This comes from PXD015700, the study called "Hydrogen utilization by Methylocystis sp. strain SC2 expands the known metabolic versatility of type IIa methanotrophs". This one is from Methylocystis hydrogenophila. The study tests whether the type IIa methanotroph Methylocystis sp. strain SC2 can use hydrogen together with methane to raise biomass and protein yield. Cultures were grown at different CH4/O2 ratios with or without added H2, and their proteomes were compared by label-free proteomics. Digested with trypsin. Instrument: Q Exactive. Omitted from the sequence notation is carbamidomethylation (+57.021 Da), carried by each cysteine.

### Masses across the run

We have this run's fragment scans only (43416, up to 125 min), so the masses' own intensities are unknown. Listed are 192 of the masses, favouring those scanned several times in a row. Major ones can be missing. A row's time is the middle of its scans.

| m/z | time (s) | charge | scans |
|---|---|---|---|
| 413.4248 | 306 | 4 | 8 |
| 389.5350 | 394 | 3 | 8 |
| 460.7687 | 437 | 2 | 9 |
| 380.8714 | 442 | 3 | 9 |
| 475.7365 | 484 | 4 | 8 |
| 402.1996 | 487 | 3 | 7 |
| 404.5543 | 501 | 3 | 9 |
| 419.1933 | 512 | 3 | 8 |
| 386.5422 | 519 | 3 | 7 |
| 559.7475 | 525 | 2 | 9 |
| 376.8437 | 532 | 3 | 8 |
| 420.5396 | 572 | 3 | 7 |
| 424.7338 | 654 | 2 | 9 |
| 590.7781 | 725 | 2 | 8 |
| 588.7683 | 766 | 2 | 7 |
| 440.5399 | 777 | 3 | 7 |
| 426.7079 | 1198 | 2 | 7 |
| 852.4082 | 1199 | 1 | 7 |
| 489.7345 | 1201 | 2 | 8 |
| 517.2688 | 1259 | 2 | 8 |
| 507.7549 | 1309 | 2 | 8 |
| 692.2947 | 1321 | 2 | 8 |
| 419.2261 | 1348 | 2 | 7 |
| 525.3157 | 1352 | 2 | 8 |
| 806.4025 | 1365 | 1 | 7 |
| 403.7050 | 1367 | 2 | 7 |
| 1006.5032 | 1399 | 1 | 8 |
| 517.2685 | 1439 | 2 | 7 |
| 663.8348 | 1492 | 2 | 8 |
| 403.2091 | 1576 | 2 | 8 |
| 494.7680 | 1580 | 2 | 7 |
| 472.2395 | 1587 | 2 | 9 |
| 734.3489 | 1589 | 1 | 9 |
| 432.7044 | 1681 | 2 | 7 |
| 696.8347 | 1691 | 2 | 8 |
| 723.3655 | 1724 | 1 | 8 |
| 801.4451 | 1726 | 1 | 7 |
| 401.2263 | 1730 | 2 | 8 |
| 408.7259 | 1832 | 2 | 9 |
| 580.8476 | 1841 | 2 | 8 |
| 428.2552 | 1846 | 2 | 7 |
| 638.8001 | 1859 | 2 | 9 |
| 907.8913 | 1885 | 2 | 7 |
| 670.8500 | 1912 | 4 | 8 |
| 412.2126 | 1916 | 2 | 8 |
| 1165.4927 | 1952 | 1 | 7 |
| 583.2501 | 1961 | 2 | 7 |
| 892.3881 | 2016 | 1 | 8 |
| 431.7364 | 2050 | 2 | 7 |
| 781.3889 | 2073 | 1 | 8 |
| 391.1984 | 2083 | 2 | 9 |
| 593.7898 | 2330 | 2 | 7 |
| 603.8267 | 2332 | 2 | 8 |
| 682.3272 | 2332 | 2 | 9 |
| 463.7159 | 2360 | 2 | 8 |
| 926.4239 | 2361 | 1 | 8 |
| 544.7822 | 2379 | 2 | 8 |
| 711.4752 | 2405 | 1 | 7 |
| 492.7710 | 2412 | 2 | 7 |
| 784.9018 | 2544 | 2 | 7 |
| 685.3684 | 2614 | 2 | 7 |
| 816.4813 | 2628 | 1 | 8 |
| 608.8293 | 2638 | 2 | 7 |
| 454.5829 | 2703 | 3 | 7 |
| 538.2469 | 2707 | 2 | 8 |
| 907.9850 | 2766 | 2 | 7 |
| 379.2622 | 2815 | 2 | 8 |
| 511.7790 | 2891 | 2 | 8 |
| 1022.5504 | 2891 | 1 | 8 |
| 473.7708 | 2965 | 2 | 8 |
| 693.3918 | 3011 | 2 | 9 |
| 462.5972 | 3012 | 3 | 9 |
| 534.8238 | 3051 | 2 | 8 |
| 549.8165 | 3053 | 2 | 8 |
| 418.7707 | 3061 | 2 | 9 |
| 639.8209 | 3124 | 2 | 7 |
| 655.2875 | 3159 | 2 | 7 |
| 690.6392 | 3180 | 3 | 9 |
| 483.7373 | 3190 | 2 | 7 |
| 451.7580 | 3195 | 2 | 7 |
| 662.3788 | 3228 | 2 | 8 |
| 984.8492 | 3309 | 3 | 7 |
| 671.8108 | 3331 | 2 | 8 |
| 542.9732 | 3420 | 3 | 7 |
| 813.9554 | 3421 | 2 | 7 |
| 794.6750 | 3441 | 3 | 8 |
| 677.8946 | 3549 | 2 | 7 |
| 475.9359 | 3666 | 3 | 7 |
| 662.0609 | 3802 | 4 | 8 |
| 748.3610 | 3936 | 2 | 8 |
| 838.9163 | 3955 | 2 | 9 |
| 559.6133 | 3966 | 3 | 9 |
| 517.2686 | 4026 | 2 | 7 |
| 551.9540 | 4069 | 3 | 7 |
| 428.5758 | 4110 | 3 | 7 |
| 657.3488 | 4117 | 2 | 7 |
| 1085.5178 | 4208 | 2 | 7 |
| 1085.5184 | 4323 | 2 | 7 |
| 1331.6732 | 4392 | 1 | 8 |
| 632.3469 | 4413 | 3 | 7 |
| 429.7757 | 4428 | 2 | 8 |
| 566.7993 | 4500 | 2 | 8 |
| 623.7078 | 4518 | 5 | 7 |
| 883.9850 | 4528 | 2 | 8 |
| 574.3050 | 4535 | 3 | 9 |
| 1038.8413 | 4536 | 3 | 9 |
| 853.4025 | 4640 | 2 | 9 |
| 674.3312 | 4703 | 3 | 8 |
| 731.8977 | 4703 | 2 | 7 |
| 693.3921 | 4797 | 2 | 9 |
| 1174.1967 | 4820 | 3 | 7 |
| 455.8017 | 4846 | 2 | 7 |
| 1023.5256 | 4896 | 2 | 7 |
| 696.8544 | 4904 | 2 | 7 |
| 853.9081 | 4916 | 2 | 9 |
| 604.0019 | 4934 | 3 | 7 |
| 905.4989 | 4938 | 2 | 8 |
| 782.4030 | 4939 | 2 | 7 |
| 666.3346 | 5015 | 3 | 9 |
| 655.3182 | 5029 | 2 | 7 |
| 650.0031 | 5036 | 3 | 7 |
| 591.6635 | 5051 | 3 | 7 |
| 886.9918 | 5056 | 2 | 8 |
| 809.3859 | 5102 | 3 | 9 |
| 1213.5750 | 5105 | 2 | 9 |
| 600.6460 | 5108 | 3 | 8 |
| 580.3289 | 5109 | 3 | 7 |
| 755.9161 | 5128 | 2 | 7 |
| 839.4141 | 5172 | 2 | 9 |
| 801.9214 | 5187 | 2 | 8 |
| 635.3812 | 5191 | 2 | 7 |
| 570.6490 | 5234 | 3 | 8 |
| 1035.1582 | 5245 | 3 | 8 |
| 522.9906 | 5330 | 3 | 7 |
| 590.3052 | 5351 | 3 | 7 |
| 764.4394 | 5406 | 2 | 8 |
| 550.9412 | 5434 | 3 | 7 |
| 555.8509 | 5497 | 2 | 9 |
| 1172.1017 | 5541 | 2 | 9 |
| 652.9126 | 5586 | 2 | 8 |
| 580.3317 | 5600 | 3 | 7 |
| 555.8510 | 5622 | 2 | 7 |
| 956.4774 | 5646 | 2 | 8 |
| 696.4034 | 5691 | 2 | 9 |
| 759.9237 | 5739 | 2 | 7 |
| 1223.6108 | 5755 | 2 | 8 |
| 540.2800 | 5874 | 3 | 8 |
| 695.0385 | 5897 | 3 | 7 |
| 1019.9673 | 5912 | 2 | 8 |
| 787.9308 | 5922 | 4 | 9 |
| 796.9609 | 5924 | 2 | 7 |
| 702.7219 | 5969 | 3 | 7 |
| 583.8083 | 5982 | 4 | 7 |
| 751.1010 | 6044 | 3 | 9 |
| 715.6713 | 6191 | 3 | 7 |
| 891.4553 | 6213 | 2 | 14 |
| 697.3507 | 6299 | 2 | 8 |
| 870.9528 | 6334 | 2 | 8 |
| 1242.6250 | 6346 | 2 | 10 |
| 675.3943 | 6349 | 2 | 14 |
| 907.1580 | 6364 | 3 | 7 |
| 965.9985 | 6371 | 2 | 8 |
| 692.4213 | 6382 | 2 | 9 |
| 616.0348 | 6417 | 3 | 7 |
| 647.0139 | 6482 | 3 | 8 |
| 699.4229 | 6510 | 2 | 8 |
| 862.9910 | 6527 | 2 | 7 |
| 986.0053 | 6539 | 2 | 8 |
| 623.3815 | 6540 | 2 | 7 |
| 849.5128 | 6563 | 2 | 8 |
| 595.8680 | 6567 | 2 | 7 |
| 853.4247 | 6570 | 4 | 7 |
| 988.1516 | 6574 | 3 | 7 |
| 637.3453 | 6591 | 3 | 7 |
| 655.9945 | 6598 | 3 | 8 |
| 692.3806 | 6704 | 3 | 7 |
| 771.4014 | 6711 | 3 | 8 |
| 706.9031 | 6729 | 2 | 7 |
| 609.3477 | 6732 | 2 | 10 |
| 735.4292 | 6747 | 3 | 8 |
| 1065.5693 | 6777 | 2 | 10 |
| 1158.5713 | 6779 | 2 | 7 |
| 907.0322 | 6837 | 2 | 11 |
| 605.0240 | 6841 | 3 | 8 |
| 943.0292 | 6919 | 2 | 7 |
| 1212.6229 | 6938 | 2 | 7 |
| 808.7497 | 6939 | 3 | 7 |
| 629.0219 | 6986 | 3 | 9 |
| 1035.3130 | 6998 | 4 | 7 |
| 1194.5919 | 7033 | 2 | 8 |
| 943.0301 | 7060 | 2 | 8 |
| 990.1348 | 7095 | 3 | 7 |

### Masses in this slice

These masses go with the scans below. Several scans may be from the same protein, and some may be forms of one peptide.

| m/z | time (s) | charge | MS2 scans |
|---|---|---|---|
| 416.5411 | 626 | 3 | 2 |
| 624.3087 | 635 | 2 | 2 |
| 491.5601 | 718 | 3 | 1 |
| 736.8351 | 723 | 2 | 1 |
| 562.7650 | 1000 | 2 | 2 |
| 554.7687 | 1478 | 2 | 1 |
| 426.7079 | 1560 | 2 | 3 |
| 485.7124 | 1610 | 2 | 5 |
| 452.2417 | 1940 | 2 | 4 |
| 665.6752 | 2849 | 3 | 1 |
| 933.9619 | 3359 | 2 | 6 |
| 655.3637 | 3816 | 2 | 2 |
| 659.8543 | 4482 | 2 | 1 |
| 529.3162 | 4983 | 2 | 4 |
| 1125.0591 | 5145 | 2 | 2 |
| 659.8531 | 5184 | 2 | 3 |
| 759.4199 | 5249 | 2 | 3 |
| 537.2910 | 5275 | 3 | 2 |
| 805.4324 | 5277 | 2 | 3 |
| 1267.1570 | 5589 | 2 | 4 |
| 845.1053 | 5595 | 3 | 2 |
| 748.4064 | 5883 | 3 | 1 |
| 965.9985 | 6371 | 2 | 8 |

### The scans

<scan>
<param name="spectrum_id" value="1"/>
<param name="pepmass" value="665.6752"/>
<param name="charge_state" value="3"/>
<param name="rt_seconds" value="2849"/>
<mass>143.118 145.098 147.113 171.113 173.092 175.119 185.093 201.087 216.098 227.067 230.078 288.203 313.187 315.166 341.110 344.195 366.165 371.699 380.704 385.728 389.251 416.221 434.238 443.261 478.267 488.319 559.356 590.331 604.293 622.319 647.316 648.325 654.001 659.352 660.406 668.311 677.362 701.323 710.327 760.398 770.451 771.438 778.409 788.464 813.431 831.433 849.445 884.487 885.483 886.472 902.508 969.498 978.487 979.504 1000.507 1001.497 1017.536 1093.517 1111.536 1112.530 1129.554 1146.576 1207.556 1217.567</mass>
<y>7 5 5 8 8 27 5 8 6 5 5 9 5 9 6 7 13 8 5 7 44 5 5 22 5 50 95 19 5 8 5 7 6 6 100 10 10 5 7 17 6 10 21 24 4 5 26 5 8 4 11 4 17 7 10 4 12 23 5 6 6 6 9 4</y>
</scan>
Marked peaks: {"660.41": "y6", "559.36": "y5", "488.32": "y4", "389.25": "y3", "175.12": "y1", "849.45": "b8", "788.46": "y7", "1093.52": "b10", "443.26": "b4", "778.41": "b7", "590.33": "b5", "760.40": "b7-H2O", "978.49": "b9", "1017.54": "y9", "902.51": "y8", "1000.51": "y9-NH3", "677.36": "b6", "771.44": "y7-NH3", "668.31": "b12++", "315.17": "internal-SQV", "1207.56": "b11", "288.20": "y2", "885.48": "y8-NH3", "173.09": "internal-TA", "201.09": "internal-AE", "171.11": "internal-AV", "710.33": "b13-NH3++", "143.12": "internal-AV-CO", "385.73": "y7-H2O++", "344.20": "b3", "1129.55": "y10-NH3", "1146.58": "y10", "659.35": "b6-H2O", "216.10": "internal-SQ", "770.45": "y7-H2O", "831.43": "b8-H2O", "230.08": "internal-DN", "380.70": "b7-H2O++", "416.22": "b8-H2O++", "884.49": "y8-H2O", "145.10": "internal-TA-CO"}
Best hit: KSQVFSTAEDNQTAVTIR (confidence 99%)
Protein: Chaperone protein DnaK (dnaK, A0ABX6EHL0, Methylocystis rosea)

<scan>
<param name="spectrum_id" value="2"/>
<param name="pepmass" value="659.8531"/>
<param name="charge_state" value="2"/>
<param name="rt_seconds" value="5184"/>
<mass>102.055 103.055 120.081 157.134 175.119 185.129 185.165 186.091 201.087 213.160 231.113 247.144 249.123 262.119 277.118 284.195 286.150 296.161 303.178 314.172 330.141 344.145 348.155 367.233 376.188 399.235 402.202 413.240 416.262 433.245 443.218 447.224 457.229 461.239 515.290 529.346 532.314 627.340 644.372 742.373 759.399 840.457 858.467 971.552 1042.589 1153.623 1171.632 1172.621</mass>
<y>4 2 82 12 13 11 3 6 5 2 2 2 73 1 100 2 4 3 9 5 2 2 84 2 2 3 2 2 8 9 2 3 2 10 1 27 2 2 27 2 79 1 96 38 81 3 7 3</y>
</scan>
Marked peaks: {"277.12": "b2", "858.47": "y7", "348.16": "b3", "120.08": "imm F", "1042.59": "y9", "759.40": "y6", "249.12": "a2", "971.55": "y8", "644.37": "y5", "529.35": "y4", "175.12": "y1", "157.13": "internal-AL-CO", "185.13": "internal-AL", "461.24": "b4", "433.25": "a4", "303.18": "y2", "416.26": "y3", "1171.63": "y10", "314.17": "internal-EAL", "201.09": "internal-EA", "286.15": "y2-NH3", "102.06": "imm E", "185.17": "internal-LV-CO", "1153.62": "y10-H2O", "296.16": "internal-EAL-H2O", "399.24": "y3-NH3", "284.20": "internal-ALV", "330.14": "b3-H2O", "627.34": "y5-NH3", "457.23": "internal-DDLI", "742.37": "y6-NH3", "413.24": "internal-EALV", "213.16": "internal-LV", "344.15": "internal-DDL", "840.46": "y7-H2O"}
Best hit: FEALVDDLIQR (confidence 99%)
Protein: Chaperone protein DnaK (dnaK, A0ABX6EHL0, Methylocystis rosea)

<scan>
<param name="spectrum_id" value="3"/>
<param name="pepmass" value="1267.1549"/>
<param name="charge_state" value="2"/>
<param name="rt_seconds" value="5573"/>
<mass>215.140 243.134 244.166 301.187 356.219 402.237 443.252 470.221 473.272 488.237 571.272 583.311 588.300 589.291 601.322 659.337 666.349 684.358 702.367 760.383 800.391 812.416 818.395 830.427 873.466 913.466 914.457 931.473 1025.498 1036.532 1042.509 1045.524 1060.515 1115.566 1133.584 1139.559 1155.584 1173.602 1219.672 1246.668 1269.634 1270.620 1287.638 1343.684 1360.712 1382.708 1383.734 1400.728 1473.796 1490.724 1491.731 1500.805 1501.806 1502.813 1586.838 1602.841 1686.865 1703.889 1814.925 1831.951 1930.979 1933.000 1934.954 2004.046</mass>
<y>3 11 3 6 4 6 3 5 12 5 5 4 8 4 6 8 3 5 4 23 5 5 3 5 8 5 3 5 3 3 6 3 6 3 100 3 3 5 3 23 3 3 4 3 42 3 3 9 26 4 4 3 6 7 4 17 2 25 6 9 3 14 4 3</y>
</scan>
Marked peaks: {"1133.58": "y11", "1360.71": "y13", "1473.80": "y14", "1703.89": "y16", "760.38": "y8", "1246.67": "y12", "1602.84": "y15", "1933.00": "y18", "473.27": "y5", "243.13": "b2", "1400.73": "b13", "1831.95": "y17", "588.30": "y6", "873.47": "y9", "659.34": "y7", "402.24": "y4", "1814.93": "y17-NH3", "1042.51": "b10-H2O", "1060.52": "b10", "301.19": "y3", "601.32": "b6", "913.47": "b9-H2O", "830.43": "b8", "684.36": "b7-H2O", "812.42": "b8-H2O", "931.47": "b9", "1173.60": "b11", "571.27": "y6-NH3", "356.22": "b3", "583.31": "b6-H2O", "1287.64": "b12", "702.37": "b7", "1036.53": "y10", "1269.63": "b12-H2O", "1155.58": "b11-H2O", "1343.68": "y13-NH3", "244.17": "y2", "2004.05": "y19", "1115.57": "y11-H2O", "215.14": "a2", "1382.71": "b13-H2O", "1270.62": "b12-NH3", "443.25": "b4", "1686.87": "y16-NH3"}
Best hit: IELSSATQTEINLPYITADATGPK (confidence 99%)
Protein: Chaperone protein DnaK (dnaK, A0ABX6EHL0, Methylocystis rosea)

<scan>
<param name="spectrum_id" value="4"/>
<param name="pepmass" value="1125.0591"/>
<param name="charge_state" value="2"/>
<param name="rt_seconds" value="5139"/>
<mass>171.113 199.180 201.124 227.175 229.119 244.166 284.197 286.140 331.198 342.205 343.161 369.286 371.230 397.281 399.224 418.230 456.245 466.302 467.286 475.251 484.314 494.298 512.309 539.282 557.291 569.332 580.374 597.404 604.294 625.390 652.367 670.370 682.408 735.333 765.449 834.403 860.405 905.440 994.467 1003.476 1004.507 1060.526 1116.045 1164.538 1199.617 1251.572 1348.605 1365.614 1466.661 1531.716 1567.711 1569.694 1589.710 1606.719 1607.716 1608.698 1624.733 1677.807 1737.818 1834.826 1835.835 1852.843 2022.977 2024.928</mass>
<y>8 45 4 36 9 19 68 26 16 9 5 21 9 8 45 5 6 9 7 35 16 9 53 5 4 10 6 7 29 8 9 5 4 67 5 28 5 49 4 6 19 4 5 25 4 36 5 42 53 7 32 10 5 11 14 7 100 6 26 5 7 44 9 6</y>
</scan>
Marked peaks: {"1624.73": "y16", "284.20": "b3", "735.33": "y7", "1466.66": "y14", "512.31": "b5", "905.44": "y9", "199.18": "a2", "399.22": "internal-IGID", "1852.84": "y18", "1365.61": "y13", "1251.57": "y12", "227.18": "b2", "475.25": "y5", "1567.71": "y15", "604.29": "y6", "834.40": "y8", "286.14": "internal-GID", "1737.82": "y17", "1164.54": "y11", "369.29": "a4", "244.17": "y2", "1004.51": "y10", "331.20": "y3", "484.31": "a5", "1607.72": "y16-NH3", "1606.72": "y16-H2O", "494.30": "b5-H2O", "229.12": "internal-ID", "342.21": "internal-IDL", "171.11": "internal-IG", "397.28": "b4", "625.39": "b6", "1835.84": "y18-H2O M+1", "1834.83": "y18-H2O", "418.23": "y4", "765.45": "b8-H2O", "860.41": "y17-H2O++", "201.12": "internal-ID-CO", "682.41": "b7"}
Best hit: IIGIDLGTTNSCVAVMEGSSPK (confidence 99%)
Protein: Chaperone protein DnaK (dnaK, A0ABX6EHL0, Methylocystis rosea)

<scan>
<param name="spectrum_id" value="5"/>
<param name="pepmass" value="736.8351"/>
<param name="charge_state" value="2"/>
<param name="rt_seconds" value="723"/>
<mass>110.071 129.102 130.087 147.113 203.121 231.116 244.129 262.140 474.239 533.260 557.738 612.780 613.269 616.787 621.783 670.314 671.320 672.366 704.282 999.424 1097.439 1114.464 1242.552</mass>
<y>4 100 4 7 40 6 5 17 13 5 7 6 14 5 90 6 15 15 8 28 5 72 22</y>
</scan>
Marked peaks: {"129.10": "y1-H2O", "621.78": "y11++", "1114.46": "y10", "203.12": "a2", "999.42": "y9", "1242.55": "y11", "262.14": "y2", "671.32": "y12++", "613.27": "y11-NH3++", "474.24": "b4", "557.74": "y10++", "147.11": "y1", "231.12": "b2", "612.78": "y11-H2O++", "670.31": "y6", "1097.44": "y10-NH3", "244.13": "y2-H2O", "533.26": "y5", "110.07": "imm H", "130.09": "y1-NH3"}
Best hit: MVKDAEEHAAEDK (confidence 99%)
Protein: Chaperone protein DnaK (dnaK, A0ABX6EHL0, Methylocystis rosea)

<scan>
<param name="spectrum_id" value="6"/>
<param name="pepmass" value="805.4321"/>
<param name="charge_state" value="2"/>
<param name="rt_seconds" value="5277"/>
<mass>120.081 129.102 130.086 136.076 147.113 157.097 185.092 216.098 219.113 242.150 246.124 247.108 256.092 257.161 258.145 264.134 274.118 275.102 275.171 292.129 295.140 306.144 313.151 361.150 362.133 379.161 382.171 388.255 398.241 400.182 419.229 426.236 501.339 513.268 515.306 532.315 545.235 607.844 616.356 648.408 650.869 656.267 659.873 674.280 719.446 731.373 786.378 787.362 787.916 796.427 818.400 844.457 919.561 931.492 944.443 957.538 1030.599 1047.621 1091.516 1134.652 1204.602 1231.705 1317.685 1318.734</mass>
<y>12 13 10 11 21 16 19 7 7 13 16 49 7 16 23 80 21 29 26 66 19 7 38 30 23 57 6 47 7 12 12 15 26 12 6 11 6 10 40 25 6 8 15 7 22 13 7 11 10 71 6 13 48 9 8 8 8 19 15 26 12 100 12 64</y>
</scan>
Marked peaks: {"1231.71": "y11", "264.13": "a2", "796.43": "precursor-H2O++", "292.13": "b2", "1318.73": "y12", "379.16": "b3", "919.56": "y8", "388.26": "y3", "616.36": "y11++", "313.15": "internal-PSQ", "361.15": "b3-H2O", "275.10": "b2-NH3", "1134.65": "y10", "501.34": "y4", "275.17": "y2", "648.41": "y5", "258.15": "y2-NH3", "362.13": "b3-NH3", "719.45": "y6", "147.11": "y1", "274.12": "b2-H2O", "1047.62": "y9", "295.14": "internal-PSQ-H2O", "185.09": "internal-SP", "257.16": "y2-H2O", "157.10": "internal-SP-CO", "659.87": "y12++", "426.24": "internal-PSQI", "1091.52": "b10-H2O", "242.15": "internal-QI", "129.10": "y1-H2O", "1204.60": "b11-H2O", "400.18": "internal-SPSQ", "120.08": "imm F", "1317.69": "b12-H2O", "513.27": "internal-PSQIS", "419.23": "internal-ISAF", "136.08": "imm Y", "787.36": "b7-NH3", "130.09": "y1-NH3", "607.84": "y11-NH3++", "1030.60": "y9-NH3", "944.44": "b9-H2O", "219.11": "internal-AF", "674.28": "b6-NH3", "216.10": "internal-SQ", "306.14": "internal-SAF", "786.38": "b7-H2O", "650.87": "y12-H2O++", "515.31": "y9-H2O++", "545.24": "b5-H2O"}
Best hit: QYSPSQISAFILQK (confidence 99%)
Protein: Chaperone protein DnaK (dnaK, A0ABX6EHL0, Methylocystis rosea)

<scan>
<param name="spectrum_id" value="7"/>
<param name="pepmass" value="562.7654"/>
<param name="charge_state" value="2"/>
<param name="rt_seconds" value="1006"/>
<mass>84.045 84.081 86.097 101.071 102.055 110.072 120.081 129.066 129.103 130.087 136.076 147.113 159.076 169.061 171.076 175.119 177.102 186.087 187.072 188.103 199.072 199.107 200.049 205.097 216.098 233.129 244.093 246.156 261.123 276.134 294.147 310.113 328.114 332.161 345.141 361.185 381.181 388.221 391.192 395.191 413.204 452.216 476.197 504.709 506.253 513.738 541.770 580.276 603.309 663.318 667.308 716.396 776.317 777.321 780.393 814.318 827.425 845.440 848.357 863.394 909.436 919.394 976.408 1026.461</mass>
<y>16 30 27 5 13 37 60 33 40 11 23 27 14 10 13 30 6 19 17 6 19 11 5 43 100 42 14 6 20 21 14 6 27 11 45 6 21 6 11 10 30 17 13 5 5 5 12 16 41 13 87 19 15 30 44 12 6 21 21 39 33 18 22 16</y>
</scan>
Marked peaks: {"216.10": "b2", "667.31": "y6", "345.14": "b3", "780.39": "y7", "603.31": "y6-CH4SO", "129.10": "y1-H2O", "909.44": "y8", "84.08": "imm K-NH3", "328.11": "b3-NH3", "86.10": "imm L/I", "147.11": "y1", "381.18": "y3", "845.44": "y8-CH4SO", "716.40": "y7-CH4SO", "199.07": "b2-NH3", "452.22": "y4", "580.28": "y5", "84.05": "imm E-H2O", "294.15": "y2", "102.06": "imm E", "130.09": "y1-NH3", "188.10": "a2", "388.22": "y4-CH4SO", "101.07": "imm Q"}
Best hit: TNELSQASM[Oxidation]K (confidence 99%)
Protein: Chaperone protein DnaK (dnaK, A0ABX6EHL0, Methylocystis rosea)

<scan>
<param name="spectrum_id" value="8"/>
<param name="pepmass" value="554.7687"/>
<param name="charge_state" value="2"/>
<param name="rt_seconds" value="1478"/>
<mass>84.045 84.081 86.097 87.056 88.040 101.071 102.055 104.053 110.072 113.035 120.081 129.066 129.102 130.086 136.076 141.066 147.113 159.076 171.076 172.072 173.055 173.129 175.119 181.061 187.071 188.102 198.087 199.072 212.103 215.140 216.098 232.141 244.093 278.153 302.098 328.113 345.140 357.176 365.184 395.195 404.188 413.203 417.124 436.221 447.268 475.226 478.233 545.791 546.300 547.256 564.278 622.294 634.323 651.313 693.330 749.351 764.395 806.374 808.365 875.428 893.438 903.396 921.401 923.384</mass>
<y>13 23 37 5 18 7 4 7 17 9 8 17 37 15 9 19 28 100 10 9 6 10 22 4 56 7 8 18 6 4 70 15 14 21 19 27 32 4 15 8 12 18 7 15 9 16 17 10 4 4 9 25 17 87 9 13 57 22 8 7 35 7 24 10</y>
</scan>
Compared with scan 7, the neutral mass is about 15.99 Da lighter. The peaks in common include that scan's b2, b3 and y1. Moved by the same mass: that scan's y2 to 278.15, y3 to 365.18, y4 to 436.22, y5 to 564.28, y6 to 651.31.
Marked peaks: {"159.08": "internal-AS", "651.31": "y6", "216.10": "b2", "764.40": "y7", "86.10": "imm L/I", "129.10": "y1-H2O", "893.44": "y8", "345.14": "b3", "147.11": "y1", "328.11": "b3-NH3", "84.08": "imm K-NH3", "278.15": "y2", "141.07": "internal-AS-H2O", "199.07": "b2-NH3", "365.18": "y3", "130.09": "y1-NH3", "436.22": "y4", "244.09": "internal-NE", "84.05": "imm E-H2O", "564.28": "y5", "198.09": "b2-H2O", "875.43": "y8-H2O", "104.05": "imm M", "188.10": "a2", "101.07": "imm Q", "87.06": "imm N", "102.06": "imm E", "547.26": "y5-NH3", "357.18": "internal-NEL"}
Best hit: TNELSQASMK (confidence 99%)
Protein: Chaperone protein DnaK (dnaK, A0ABX6EHL0, Methylocystis rosea)
Likely co-fragmented peptide: ADDDAFAGDGR, charge 2, m/z 555.23; its peaks: y1 175.12, b2 187.07, y2 232.14, b3 302.10, y4 404.19, b4 417.12, y5 475.23, y6 622.29, y7 693.33, y9 923.38

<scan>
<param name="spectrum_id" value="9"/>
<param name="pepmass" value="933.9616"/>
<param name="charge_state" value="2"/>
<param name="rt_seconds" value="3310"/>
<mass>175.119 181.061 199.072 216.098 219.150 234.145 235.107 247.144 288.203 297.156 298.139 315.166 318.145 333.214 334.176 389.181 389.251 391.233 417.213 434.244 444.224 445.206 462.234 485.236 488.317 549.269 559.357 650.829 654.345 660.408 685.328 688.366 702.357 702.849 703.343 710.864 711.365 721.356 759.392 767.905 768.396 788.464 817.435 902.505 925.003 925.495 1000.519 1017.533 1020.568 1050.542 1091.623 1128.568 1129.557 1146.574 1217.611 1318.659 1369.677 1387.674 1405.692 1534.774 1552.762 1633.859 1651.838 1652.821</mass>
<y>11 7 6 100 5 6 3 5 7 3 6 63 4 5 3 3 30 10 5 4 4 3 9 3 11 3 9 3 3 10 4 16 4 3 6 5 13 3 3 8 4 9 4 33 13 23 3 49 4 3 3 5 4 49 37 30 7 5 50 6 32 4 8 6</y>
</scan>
Relative to scan 1, the neutral mass is about 128.10 Da lighter. The peaks in common include that scan's y3, y4, y5, y6, y7, y8, y9 and y10. Shifted by that mass: that scan's b3 to 216.10 (b2 here), b4 to 315.17 (b3 here), b5 to 462.23 (b4 here), b6 to 549.27 (b5 here), b8 to 721.36 (b7 here).
Marked peaks: {"216.10": "b2", "315.17": "b3", "1405.69": "y13", "1017.53": "y9", "1146.57": "y10", "1217.61": "y11", "902.51": "y8", "1552.76": "y14", "389.25": "y3", "1318.66": "y12", "488.32": "y4", "175.12": "y1", "660.41": "y6", "462.23": "b4", "788.46": "y7", "559.36": "y5", "1651.84": "y15", "288.20": "y2", "298.14": "b3-NH3", "199.07": "b2-NH3", "703.34": "y13++", "219.15": "internal-VF-CO", "1387.67": "y13-H2O", "247.14": "internal-VF", "1128.57": "y10-H2O", "444.22": "b4-H2O", "1129.56": "y10-NH3", "235.11": "internal-FS", "297.16": "b3-H2O", "721.36": "b7", "549.27": "b5", "334.18": "internal-VFS", "445.21": "b4-NH3", "650.83": "y12-H2O++"}
Best hit: SQVFSTAEDNQTAVTIR (confidence 99%)
Protein: Chaperone protein DnaK (dnaK, A0ABX6EHL0, Methylocystis rosea)

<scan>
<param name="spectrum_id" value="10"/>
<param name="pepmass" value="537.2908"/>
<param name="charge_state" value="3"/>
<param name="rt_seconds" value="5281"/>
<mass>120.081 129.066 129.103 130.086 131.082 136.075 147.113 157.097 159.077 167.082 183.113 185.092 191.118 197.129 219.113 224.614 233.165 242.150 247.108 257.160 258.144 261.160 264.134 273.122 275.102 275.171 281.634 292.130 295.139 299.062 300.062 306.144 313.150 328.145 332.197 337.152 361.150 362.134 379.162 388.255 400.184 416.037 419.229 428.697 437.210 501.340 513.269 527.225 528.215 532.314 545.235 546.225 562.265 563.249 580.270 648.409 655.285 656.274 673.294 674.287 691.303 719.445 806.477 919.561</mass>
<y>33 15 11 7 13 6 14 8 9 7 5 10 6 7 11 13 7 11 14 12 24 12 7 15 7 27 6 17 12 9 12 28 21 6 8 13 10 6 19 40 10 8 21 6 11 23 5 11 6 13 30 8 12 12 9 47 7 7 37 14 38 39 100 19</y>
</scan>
Same neutral mass as scan 6, at another charge and at about the same time. The peaks in common include that scan's b3, y1, y2, y3, y4, y5, y6 and y8.
Marked peaks: {"806.48": "y7", "648.41": "y5", "388.26": "y3", "719.45": "y6", "691.30": "b6", "673.29": "b6-H2O", "120.08": "imm F", "545.24": "b5-H2O", "306.14": "internal-SAF", "275.17": "y2", "258.14": "y2-NH3", "501.34": "y4", "419.23": "internal-ISAF", "313.15": "internal-PSQ", "919.56": "y8", "379.16": "b3", "292.13": "b2", "147.11": "y1", "131.08": "internal-SA-CO", "261.16": "internal-FI", "257.16": "y2-H2O", "563.25": "b5", "295.14": "internal-PSQ-H2O", "219.11": "internal-AF", "129.10": "y1-H2O", "242.15": "internal-QI", "361.15": "b3-H2O", "185.09": "internal-SP", "400.18": "internal-SPSQ", "159.08": "internal-SA", "157.10": "internal-SP-CO", "332.20": "internal-AFI", "546.23": "b5-NH3", "130.09": "y1-NH3", "264.13": "a2", "275.10": "b2-NH3", "167.08": "internal-SP-H2O", "233.17": "internal-FI-CO", "362.13": "b3-NH3", "136.08": "imm Y", "191.12": "internal-AF-CO", "513.27": "internal-PSQIS"}
Best hit: QYSPSQISAFILQK (confidence 99%)
Protein: Chaperone protein DnaK (dnaK, A0ABX6EHL0, Methylocystis rosea)

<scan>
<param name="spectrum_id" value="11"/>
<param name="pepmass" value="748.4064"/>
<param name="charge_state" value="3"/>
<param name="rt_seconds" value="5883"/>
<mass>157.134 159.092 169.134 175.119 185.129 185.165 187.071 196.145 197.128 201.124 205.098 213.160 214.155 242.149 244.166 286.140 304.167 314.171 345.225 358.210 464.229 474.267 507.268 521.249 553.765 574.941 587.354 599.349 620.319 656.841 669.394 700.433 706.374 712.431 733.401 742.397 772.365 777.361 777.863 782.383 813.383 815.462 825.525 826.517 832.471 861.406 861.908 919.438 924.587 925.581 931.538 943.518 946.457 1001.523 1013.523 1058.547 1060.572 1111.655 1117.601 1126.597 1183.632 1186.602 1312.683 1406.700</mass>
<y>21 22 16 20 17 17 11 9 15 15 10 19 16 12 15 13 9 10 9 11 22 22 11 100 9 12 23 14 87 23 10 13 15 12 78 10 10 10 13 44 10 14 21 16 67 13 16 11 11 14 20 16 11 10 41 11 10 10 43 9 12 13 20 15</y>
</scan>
Marked peaks: {"521.25": "y5", "620.32": "y6", "733.40": "y7", "832.47": "y8", "1117.60": "y11", "1013.52": "b11", "656.84": "b14++", "464.23": "y4", "157.13": "a2", "175.12": "y1", "931.54": "y9", "1312.68": "b14", "213.16": "internal-VL", "185.17": "internal-VL-CO", "185.13": "b2", "706.37": "b15++", "201.12": "internal-LS", "286.14": "internal-DIG", "242.15": "internal-AGL", "1183.63": "b13", "187.07": "internal-DA", "507.27": "b11++", "1060.57": "y10", "742.40": "precursor-H2O+++", "669.39": "b7"}
Best hit: ALKDAGLSAADIGEVVLVGGMTR (confidence 99%)
Protein: Chaperone protein DnaK (dnaK, A0ABX6EHL0, Methylocystis rosea)

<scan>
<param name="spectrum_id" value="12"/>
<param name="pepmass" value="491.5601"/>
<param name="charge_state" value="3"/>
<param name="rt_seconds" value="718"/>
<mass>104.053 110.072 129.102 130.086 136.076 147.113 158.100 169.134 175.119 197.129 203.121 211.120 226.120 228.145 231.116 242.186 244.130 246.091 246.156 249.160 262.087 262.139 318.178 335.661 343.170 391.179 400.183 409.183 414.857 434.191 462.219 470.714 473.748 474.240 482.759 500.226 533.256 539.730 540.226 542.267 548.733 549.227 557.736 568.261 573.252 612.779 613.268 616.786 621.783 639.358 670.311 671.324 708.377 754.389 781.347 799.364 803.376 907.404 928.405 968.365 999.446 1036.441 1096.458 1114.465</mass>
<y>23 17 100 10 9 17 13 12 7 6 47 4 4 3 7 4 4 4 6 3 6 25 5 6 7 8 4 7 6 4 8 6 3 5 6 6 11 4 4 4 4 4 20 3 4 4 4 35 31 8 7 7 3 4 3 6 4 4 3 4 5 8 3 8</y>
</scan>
The same neutral mass as scan 5, at another charge and at about the same time. Shared peaks include scan 5's y2, y5, y6, y9, y10, y10++, y11++ and y12++.
Marked peaks: {"129.10": "y1-H2O", "203.12": "a2", "621.78": "y11++", "262.14": "y2", "104.05": "imm M", "557.74": "y10++", "110.07": "imm H", "147.11": "y1", "533.26": "y5", "130.09": "y1-NH3", "462.22": "y4", "1114.47": "y10", "391.18": "y3", "671.32": "y12++", "409.18": "internal-EHAA", "231.12": "b2", "670.31": "y6", "335.66": "y6++", "414.86": "y11+++", "799.36": "y7", "470.71": "b8++", "500.23": "y9++", "474.24": "b4", "999.45": "y9", "613.27": "y11-NH3++", "549.23": "y10-NH3++", "612.78": "y11-H2O++", "244.13": "y2-H2O", "803.38": "b7", "548.73": "y10-H2O++", "400.18": "y7++", "1096.46": "y10-H2O", "928.41": "y8", "781.35": "y7-H2O"}
Best hit: MVKDAEEHAAEDK (confidence 99%)
Protein: Chaperone protein DnaK (dnaK, A0ABX6EHL0, Methylocystis rosea)

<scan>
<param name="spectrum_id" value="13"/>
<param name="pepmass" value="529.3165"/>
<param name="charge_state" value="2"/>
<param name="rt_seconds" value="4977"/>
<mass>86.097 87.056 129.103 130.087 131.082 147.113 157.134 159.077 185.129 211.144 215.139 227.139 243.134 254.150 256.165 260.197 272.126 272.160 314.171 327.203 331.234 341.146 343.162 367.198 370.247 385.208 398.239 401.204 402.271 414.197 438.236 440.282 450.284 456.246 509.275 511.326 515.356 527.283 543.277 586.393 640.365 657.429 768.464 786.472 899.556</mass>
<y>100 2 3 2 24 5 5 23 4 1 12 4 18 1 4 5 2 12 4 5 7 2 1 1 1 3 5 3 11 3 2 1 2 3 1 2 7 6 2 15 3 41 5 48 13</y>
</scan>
Marked peaks: {"86.10": "imm L/I", "786.47": "y8", "657.43": "y7", "131.08": "a2", "159.08": "b2", "243.13": "internal-IE", "586.39": "y6", "899.56": "y9", "215.14": "internal-IE-CO", "272.16": "b3", "402.27": "y4", "331.23": "y3", "515.36": "y5", "768.46": "y8-H2O", "157.13": "internal-AI-CO", "327.20": "internal-AAIA", "147.11": "y1", "260.20": "y2", "256.17": "internal-AAI", "314.17": "internal-AIE", "185.13": "internal-AI", "385.21": "internal-AIEA", "129.10": "y1-H2O", "401.20": "b4", "272.13": "internal-EAA", "450.28": "y9++", "130.09": "y1-NH3", "543.28": "b6", "254.15": "b3-H2O"}
Best hit: SAIEAAIAALK (confidence 99%)
Protein: Chaperone protein DnaK (dnaK, A0ABX6EHL0, Methylocystis rosea)

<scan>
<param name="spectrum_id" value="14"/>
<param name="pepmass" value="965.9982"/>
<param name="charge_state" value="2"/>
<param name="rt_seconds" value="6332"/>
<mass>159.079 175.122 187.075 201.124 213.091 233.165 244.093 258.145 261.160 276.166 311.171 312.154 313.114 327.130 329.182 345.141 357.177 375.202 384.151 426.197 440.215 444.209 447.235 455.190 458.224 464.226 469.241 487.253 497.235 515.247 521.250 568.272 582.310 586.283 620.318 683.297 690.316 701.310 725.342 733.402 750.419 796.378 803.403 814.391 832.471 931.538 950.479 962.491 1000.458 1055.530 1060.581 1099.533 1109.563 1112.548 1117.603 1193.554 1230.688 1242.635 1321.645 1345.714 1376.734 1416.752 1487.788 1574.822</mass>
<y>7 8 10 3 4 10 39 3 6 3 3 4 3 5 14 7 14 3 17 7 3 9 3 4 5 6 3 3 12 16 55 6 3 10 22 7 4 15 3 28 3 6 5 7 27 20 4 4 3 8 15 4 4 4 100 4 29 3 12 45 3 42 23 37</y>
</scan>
Against scan 11, the neutral mass is about 312.22 Da lighter. Shared peaks include scan 11's y4, y5, y6, y7, y8, y9, y10 and y11. Shifted by that mass: scan 11's b7 to 357.18 (b4 here), b11 to 701.31 (b8 here), b14 to 1000.46 (b11 here).
Marked peaks: {"1117.60": "y11", "521.25": "y5", "1345.71": "y13", "1416.75": "y14", "244.09": "b3", "1574.82": "y16", "1230.69": "y12", "733.40": "y7", "832.47": "y8", "1487.79": "y15", "620.32": "y6", "931.54": "y9", "515.25": "b6", "1060.58": "y10", "701.31": "b8", "357.18": "b4", "329.18": "a4", "497.24": "b6-H2O", "586.28": "b7", "444.21": "b5", "683.30": "b8-H2O", "426.20": "b5-H2O", "814.39": "b9", "345.14": "internal-SAAD", "796.38": "b9-H2O", "568.27": "b7-H2O", "464.23": "y4", "1099.53": "b12", "1000.46": "b11", "276.17": "y2", "487.25": "a6", "201.12": "internal-LS", "258.15": "internal-GLS"}
Best hit: DAGLSAADIGEVVLVGGMTR (confidence 99%)
Protein: Chaperone protein DnaK (dnaK, A0ABX6EHL0, Methylocystis rosea)

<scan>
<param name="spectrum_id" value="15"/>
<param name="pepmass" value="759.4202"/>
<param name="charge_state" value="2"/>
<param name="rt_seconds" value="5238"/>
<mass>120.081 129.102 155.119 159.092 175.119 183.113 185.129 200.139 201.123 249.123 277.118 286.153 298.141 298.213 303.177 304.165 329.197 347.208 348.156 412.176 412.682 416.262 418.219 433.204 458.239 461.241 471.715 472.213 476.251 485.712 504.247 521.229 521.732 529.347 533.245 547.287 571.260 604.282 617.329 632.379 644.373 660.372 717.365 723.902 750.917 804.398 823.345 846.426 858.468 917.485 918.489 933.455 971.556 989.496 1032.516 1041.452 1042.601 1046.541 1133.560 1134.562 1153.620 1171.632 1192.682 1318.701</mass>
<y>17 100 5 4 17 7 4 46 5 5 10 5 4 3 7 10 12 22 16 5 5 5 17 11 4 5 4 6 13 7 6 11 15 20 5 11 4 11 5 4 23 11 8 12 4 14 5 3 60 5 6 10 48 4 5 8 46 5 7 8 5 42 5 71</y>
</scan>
Against scan 2, the neutral mass is about 199.13 Da heavier. Recurring here: that scan's y1, y2, y3, y4, y5, y7, y8 and y10. Shifted by that mass: that scan's b2 to 476.25 (b4 here), b3 to 547.29 (b5 here), b4 to 660.37 (b6 here).
Marked peaks: {"1318.70": "y11", "858.47": "y7", "971.56": "y8", "200.14": "b2", "1171.63": "y10", "644.37": "y5", "347.21": "b3", "529.35": "y4", "175.12": "y1", "120.08": "imm F", "348.16": "internal-FEA", "476.25": "b4", "329.20": "b3-H2O", "723.90": "y12++", "547.29": "b5", "660.37": "b6", "277.12": "internal-FE", "303.18": "y2", "183.11": "b2-NH3", "286.15": "y2-NH3", "416.26": "y3", "461.24": "internal-FEAL", "1153.62": "y10-H2O", "249.12": "internal-FE-CO", "458.24": "b4-H2O", "632.38": "a6", "185.13": "internal-AL", "989.50": "b9"}
Best hit: AKFEALVDDLIQR (confidence 99%)
Protein: Chaperone protein DnaK (dnaK, A0ABX6EHL0, Methylocystis rosea)

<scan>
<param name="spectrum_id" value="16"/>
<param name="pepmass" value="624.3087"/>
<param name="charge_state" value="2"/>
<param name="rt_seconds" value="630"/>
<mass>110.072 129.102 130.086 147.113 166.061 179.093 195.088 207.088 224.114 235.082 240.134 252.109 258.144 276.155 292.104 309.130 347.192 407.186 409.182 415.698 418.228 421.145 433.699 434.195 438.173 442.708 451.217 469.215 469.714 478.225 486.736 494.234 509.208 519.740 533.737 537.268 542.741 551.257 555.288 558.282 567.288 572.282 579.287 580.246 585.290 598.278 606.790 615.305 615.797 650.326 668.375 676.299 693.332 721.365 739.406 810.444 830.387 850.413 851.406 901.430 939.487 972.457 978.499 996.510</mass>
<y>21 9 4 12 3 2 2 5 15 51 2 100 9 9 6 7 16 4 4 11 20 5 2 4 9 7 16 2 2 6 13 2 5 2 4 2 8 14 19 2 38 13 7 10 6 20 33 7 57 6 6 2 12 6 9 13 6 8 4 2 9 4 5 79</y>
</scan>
Marked peaks: {"252.11": "b2", "996.51": "y10", "615.80": "precursor-NH3++", "235.08": "b2-NH3", "567.29": "y11++", "110.07": "imm H", "418.23": "y4", "555.29": "y5", "451.22": "b9++", "347.19": "y3", "224.11": "a2", "551.26": "b11++", "810.44": "y8", "486.74": "b10++", "693.33": "b7", "147.11": "y1", "415.70": "b8++", "580.25": "b6", "939.49": "y9", "276.16": "y2", "438.17": "b4", "129.10": "y1-H2O", "258.14": "y2-H2O", "739.41": "y7", "542.74": "b11-NH3++", "442.71": "b9-NH3++", "615.31": "precursor-H2O++", "309.13": "b3", "830.39": "b8", "478.23": "b10-NH3++", "668.38": "y6", "292.10": "b3-NH3", "978.50": "y10-H2O", "509.21": "b5", "421.15": "b4-NH3", "972.46": "b10", "407.19": "b8-NH3++", "130.09": "y1-NH3", "409.18": "internal-HAAE", "676.30": "b7-NH3", "901.43": "b9", "195.09": "internal-HG", "558.28": "y11-H2O++"}
Best hit: NHGEAAIHAAEK (confidence 99%)
Protein: a variant or close relative of Chaperone protein DnaK (dnaK, A0ABX6EHL0, Methylocystis rosea)

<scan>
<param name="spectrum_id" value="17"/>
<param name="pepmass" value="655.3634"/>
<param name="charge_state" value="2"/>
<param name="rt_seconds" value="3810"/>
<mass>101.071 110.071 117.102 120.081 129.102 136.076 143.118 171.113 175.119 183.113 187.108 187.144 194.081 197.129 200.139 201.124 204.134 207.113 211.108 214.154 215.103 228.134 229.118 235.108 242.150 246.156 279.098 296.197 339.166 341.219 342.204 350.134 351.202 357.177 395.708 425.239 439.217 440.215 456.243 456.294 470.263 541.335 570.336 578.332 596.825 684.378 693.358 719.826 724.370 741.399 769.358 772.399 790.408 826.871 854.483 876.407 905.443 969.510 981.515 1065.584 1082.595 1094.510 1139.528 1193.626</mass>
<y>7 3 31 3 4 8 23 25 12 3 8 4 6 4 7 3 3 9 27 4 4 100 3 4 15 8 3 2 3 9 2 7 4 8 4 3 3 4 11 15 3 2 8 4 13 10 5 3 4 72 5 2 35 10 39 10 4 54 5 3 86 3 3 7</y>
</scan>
Marked peaks: {"228.13": "b2", "1082.60": "y9", "854.48": "y7", "211.11": "b2-NH3", "596.83": "y10-H2O++", "456.24": "b4", "187.11": "y2-NH3", "357.18": "b3", "1193.63": "y10-NH3", "200.14": "a2", "101.07": "imm Q", "351.20": "y3", "129.10": "y1-H2O", "204.13": "y2", "229.12": "internal-EV", "201.12": "internal-EV-CO", "120.08": "imm F", "439.22": "b4-NH3", "339.17": "b3-H2O", "342.20": "b6++"}
Best hit: VQEVVKQ[Deamidated]FFGK (confidence 65%)
Protein: Chaperone protein DnaK (dnaK, A0ABX6EHL0, Methylocystis rosea), if the peptide is right

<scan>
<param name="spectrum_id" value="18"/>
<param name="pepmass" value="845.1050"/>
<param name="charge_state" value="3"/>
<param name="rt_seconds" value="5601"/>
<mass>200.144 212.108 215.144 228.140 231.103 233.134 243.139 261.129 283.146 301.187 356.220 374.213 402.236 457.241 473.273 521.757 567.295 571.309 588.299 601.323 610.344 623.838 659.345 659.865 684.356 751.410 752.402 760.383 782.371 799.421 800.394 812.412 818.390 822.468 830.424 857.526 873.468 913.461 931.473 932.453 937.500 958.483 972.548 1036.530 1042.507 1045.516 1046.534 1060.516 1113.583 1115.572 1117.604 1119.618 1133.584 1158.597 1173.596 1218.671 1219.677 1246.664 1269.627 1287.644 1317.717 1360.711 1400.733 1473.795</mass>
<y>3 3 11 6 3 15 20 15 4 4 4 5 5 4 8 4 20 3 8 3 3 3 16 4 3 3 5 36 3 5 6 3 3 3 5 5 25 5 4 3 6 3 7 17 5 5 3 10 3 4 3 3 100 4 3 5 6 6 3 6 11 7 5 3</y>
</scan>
Same neutral mass as scan 3, in a different charge state and at about the same time. Shared peaks include scan 3's y6, y8, y9, y10, y11, y12, y13 and y14.
Marked peaks: {"1133.58": "y11", "760.38": "y8", "873.47": "y9", "567.30": "y11++", "1036.53": "y10", "1060.52": "b10", "588.30": "y6", "473.27": "y5", "1360.71": "y13", "1287.64": "b12", "1246.66": "y12", "1042.51": "b10-H2O", "1400.73": "b13", "830.42": "b8", "913.46": "b9-H2O", "402.24": "y4", "301.19": "y3", "356.22": "b3", "931.47": "b9", "1115.57": "y11-H2O", "1173.60": "b11", "684.36": "b7-H2O", "812.41": "b8-H2O", "601.32": "b6", "1269.63": "b12-H2O", "958.48": "y18-NH3++", "623.84": "y12++", "1473.80": "y14"}
Best hit: IELSSATQTEINLPYITADATGPK (confidence 99%)
Protein: Chaperone protein DnaK (dnaK, A0ABX6EHL0, Methylocystis rosea)

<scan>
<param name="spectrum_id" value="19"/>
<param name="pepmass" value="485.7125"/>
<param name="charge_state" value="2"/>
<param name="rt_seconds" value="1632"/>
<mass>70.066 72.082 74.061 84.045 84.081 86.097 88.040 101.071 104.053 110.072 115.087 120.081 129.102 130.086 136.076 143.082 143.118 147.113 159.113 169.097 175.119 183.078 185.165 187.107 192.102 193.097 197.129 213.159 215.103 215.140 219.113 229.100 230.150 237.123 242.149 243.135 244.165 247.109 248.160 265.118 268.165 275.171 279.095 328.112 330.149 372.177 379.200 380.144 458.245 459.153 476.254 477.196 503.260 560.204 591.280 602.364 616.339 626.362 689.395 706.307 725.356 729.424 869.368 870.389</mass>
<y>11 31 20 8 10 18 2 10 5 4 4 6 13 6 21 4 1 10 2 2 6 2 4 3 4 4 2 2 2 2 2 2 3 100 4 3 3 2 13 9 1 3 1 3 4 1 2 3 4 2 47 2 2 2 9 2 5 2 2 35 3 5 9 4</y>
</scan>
Marked peaks: {"237.12": "a2", "476.25": "y4", "706.31": "y6", "136.08": "imm Y", "74.06": "a1", "129.10": "y1-H2O", "248.16": "y2", "70.07": "imm P", "84.08": "imm K-NH3", "147.11": "y1", "265.12": "b2", "869.37": "y7", "591.28": "y5", "130.09": "y1-NH3", "104.05": "imm M", "330.15": "internal-PMT", "458.25": "y4-H2O", "328.11": "internal-DDP", "230.15": "y2-H2O", "380.14": "b3", "379.20": "y3", "229.10": "internal-PM", "459.15": "internal-DDPM", "247.11": "b2-H2O", "88.04": "imm D", "477.20": "precursor-NH3++", "279.10": "internal-YD"}
Best hit: TYDDPMTK (confidence 99%)
Protein: Chaperone protein DnaK (dnaK, A0ABX6EHL0, Methylocystis rosea)

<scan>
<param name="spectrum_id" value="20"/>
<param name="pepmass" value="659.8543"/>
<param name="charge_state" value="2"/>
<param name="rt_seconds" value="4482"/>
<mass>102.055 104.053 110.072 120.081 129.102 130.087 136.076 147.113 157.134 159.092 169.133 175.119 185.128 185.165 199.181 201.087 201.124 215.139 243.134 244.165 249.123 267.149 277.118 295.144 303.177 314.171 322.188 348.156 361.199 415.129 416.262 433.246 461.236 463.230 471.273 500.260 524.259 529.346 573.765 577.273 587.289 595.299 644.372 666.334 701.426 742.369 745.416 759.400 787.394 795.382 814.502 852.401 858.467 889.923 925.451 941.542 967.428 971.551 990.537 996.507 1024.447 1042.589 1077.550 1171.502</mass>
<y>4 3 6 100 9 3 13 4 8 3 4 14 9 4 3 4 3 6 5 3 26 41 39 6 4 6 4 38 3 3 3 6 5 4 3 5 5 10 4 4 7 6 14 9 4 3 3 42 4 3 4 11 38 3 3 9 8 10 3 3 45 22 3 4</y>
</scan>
Same precursor as scan 2, but 12 min earlier. Shared peaks include scan 2's y2, y3, y4, y5, y6, y7, y8 and y9.
Marked peaks: {"120.08": "imm F", "759.40": "y6", "277.12": "b2", "348.16": "b3", "858.47": "y7", "249.12": "a2", "1042.59": "y9", "175.12": "y1", "644.37": "y5", "971.55": "y8", "529.35": "y4", "185.13": "internal-AL", "157.13": "internal-AL-CO", "314.17": "internal-EAL", "433.25": "a4", "461.24": "b4", "303.18": "y2", "201.09": "internal-EA", "102.06": "imm E", "416.26": "y3", "742.37": "y6-NH3"}
Best hit: FEALVDDLIQR (confidence 99%)
Protein: Chaperone protein DnaK (dnaK, A0ABX6EHL0, Methylocystis rosea)

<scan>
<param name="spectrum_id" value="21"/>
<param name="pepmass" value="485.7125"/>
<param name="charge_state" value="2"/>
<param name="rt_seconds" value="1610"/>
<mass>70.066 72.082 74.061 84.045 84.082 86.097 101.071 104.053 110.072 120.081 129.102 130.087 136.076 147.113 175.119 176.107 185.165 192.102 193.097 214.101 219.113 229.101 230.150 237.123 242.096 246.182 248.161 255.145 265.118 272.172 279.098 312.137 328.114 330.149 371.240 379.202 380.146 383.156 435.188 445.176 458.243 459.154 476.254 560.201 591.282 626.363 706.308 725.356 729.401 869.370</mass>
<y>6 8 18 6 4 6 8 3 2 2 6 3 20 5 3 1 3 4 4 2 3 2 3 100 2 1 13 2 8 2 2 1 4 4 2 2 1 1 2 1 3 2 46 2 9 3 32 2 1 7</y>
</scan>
Same precursor as scan 19 and at about the same time. Recurring here: scan 19's b3, y1, y2, y3, y4, y5, y6 and y7.
Marked peaks: {"237.12": "a2", "476.25": "y4", "706.31": "y6", "136.08": "imm Y", "74.06": "a1", "248.16": "y2", "591.28": "y5", "265.12": "b2", "869.37": "y7", "129.10": "y1-H2O", "70.07": "imm P", "147.11": "y1", "330.15": "internal-PMT", "84.08": "imm K-NH3", "328.11": "internal-DDP", "130.09": "y1-NH3", "104.05": "imm M", "458.24": "y4-H2O", "230.15": "y2-H2O", "379.20": "y3", "229.10": "internal-PM", "435.19": "y7++", "279.10": "internal-YD", "459.15": "internal-DDPM", "445.18": "internal-DPMT", "312.14": "internal-PMT-H2O", "380.15": "b3"}
Best hit: TYDDPMTK (confidence 99%)
Protein: Chaperone protein DnaK (dnaK, A0ABX6EHL0, Methylocystis rosea)

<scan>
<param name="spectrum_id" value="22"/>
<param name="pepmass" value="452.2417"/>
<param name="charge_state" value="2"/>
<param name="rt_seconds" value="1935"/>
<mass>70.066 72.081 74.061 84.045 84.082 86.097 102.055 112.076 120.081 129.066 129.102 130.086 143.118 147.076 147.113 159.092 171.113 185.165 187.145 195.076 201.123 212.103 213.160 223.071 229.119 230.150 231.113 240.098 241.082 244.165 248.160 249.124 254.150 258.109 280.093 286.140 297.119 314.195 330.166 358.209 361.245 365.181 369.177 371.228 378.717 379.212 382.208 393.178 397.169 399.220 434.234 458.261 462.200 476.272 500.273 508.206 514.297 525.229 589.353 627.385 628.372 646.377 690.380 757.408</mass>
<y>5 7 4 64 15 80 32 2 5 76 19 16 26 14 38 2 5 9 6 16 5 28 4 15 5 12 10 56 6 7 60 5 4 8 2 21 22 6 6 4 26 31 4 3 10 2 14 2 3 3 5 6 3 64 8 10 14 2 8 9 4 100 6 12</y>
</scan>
Marked peaks: {"646.38": "y6", "86.10": "imm L/I", "476.27": "y4", "84.05": "imm E-H2O", "248.16": "y2", "240.10": "b2-H2O", "147.11": "y1", "102.06": "a1", "361.25": "y3", "143.12": "internal-GI-CO", "297.12": "b3-H2O", "286.14": "internal-GID", "129.10": "y1-H2O", "130.09": "y1-NH3", "84.08": "imm K-NH3", "757.41": "y7-NH3", "230.15": "y2-H2O", "378.72": "y7-H2O++", "589.35": "y5", "258.11": "b2", "241.08": "b2-NH3", "330.17": "internal-DLT", "458.26": "y4-H2O", "229.12": "internal-ID", "201.12": "internal-ID-CO", "171.11": "internal-GI", "628.37": "y6-H2O", "74.06": "imm T", "525.23": "b5-H2O", "379.21": "y7-NH3++"}
Best hit: EQGIDLTK (confidence 99%)
Protein: Chaperone protein DnaK (dnaK, A0ABX6EHL0, Methylocystis rosea)

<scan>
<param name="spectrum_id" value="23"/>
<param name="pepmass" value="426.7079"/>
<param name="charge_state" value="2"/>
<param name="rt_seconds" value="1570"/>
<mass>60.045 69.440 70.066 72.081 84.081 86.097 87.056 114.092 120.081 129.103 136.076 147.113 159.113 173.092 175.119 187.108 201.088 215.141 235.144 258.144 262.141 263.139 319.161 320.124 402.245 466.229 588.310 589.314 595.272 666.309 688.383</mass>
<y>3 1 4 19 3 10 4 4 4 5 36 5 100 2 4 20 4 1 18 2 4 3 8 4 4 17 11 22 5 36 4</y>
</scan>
Marked peaks: {"159.11": "a2", "666.31": "y6", "187.11": "b2", "72.08": "imm V", "466.23": "y4", "319.16": "y3", "129.10": "y1-H2O", "147.11": "y1", "595.27": "y5", "120.08": "imm F", "262.14": "y2", "320.12": "internal-FGD", "201.09": "internal-AE", "60.05": "a1", "84.08": "imm K-NH3", "173.09": "internal-AE-CO", "258.14": "b3"}
Best hit: SVAEFGDK (confidence 99%)
Protein: Chaperone protein DnaK (dnaK, A0ABX6EHL0, Methylocystis rosea)

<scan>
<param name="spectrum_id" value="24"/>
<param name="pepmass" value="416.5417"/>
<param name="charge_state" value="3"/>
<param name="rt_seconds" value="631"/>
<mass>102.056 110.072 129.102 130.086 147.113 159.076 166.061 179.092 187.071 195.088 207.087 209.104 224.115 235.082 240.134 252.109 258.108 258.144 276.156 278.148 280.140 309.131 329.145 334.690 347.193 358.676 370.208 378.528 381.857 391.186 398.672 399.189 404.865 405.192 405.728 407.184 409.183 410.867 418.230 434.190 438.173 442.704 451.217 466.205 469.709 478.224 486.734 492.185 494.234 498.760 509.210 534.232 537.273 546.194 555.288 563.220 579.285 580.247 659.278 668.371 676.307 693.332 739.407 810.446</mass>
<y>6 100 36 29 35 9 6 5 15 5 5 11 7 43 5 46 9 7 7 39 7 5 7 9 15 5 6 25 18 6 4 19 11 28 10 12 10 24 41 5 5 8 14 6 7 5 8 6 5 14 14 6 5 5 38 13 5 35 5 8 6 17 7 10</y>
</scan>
The same neutral mass as scan 16, in a different charge state and at about the same time. Shared peaks include that scan's y1, y2, y3, y4, y5, y6, y7 and y8.
Marked peaks: {"110.07": "imm H", "252.11": "b2", "235.08": "b2-NH3", "418.23": "y4", "278.15": "y5++", "555.29": "y5", "129.10": "y1-H2O", "580.25": "b6", "147.11": "y1", "130.09": "y1-NH3", "378.53": "y11+++", "410.87": "precursor-NH3+++", "693.33": "b7", "347.19": "y3", "187.07": "internal-GE", "451.22": "b9++", "498.76": "y10++", "509.21": "b5", "563.22": "b6-NH3", "407.18": "b8-NH3++", "209.10": "internal-HA", "405.73": "y8++", "409.18": "internal-HAAE", "810.45": "y8", "159.08": "internal-GE-CO", "334.69": "y6++", "258.11": "internal-GEA", "442.70": "b9-NH3++", "668.37": "y6", "486.73": "b10++", "224.12": "a2", "258.14": "y2-H2O", "329.15": "internal-GEAA", "276.16": "y2", "739.41": "y7", "280.14": "internal-HAA", "676.31": "b7-NH3", "492.19": "b5-NH3", "102.06": "imm E", "370.21": "y7++", "478.22": "b10-NH3++", "438.17": "b4", "309.13": "b3", "537.27": "y5-H2O", "195.09": "internal-HG"}
Best hit: NHGEAAIHAAEK (confidence 99%)
Protein: a variant or close relative of Chaperone protein DnaK (dnaK, A0ABX6EHL0, Methylocystis rosea)

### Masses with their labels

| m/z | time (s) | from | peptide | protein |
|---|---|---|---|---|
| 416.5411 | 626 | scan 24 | NHGEAAIHAAEK | a variant or close relative of dnaK |
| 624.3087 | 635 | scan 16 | NHGEAAIHAAEK | a variant or close relative of dnaK |
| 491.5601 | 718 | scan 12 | MVKDAEEHAAEDK | dnaK |
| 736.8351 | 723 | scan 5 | MVKDAEEHAAEDK | dnaK |
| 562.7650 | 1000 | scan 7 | TNELSQASM[Oxidation]K | dnaK |
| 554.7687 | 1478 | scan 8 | TNELSQASMK | dnaK |
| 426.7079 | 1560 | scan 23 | SVAEFGDK | dnaK |
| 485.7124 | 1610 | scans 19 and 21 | TYDDPMTK | dnaK |
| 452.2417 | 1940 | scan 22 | EQGIDLTK | dnaK |
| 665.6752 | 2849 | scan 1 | KSQVFSTAEDNQTAVTIR | dnaK |
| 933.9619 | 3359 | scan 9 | SQVFSTAEDNQTAVTIR | dnaK |
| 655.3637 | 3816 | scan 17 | VQEVVKQ[Deamidated]FFGK (uncertain) | dnaK, if the peptide is right |
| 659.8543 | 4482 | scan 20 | FEALVDDLIQR | dnaK |
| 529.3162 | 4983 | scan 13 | SAIEAAIAALK | dnaK |
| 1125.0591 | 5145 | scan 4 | IIGIDLGTTNSCVAVMEGSSPK | dnaK |
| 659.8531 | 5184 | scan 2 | FEALVDDLIQR | dnaK |
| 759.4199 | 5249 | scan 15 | AKFEALVDDLIQR | dnaK |
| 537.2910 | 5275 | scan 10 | QYSPSQISAFILQK | dnaK |
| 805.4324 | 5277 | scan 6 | QYSPSQISAFILQK | dnaK |
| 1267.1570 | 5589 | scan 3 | IELSSATQTEINLPYITADATGPK | dnaK |
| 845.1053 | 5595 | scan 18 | IELSSATQTEINLPYITADATGPK | dnaK |
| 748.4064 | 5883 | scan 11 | ALKDAGLSAADIGEVVLVGGMTR | dnaK |
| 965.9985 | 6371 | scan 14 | DAGLSAADIGEVVLVGGMTR | dnaK |

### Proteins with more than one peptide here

- Scans 1, 2, 3, 4, 5, 6, 7, 8, 9, 10, 11, 12, 13, 14, 15, 16, 18, 19, 20, 21, 22, 23 and 24: 16 peptides of Chaperone protein DnaK (dnaK, A0ABX6EHL0, Methylocystis rosea) or of its close relatives. Scan 17 may belong here too.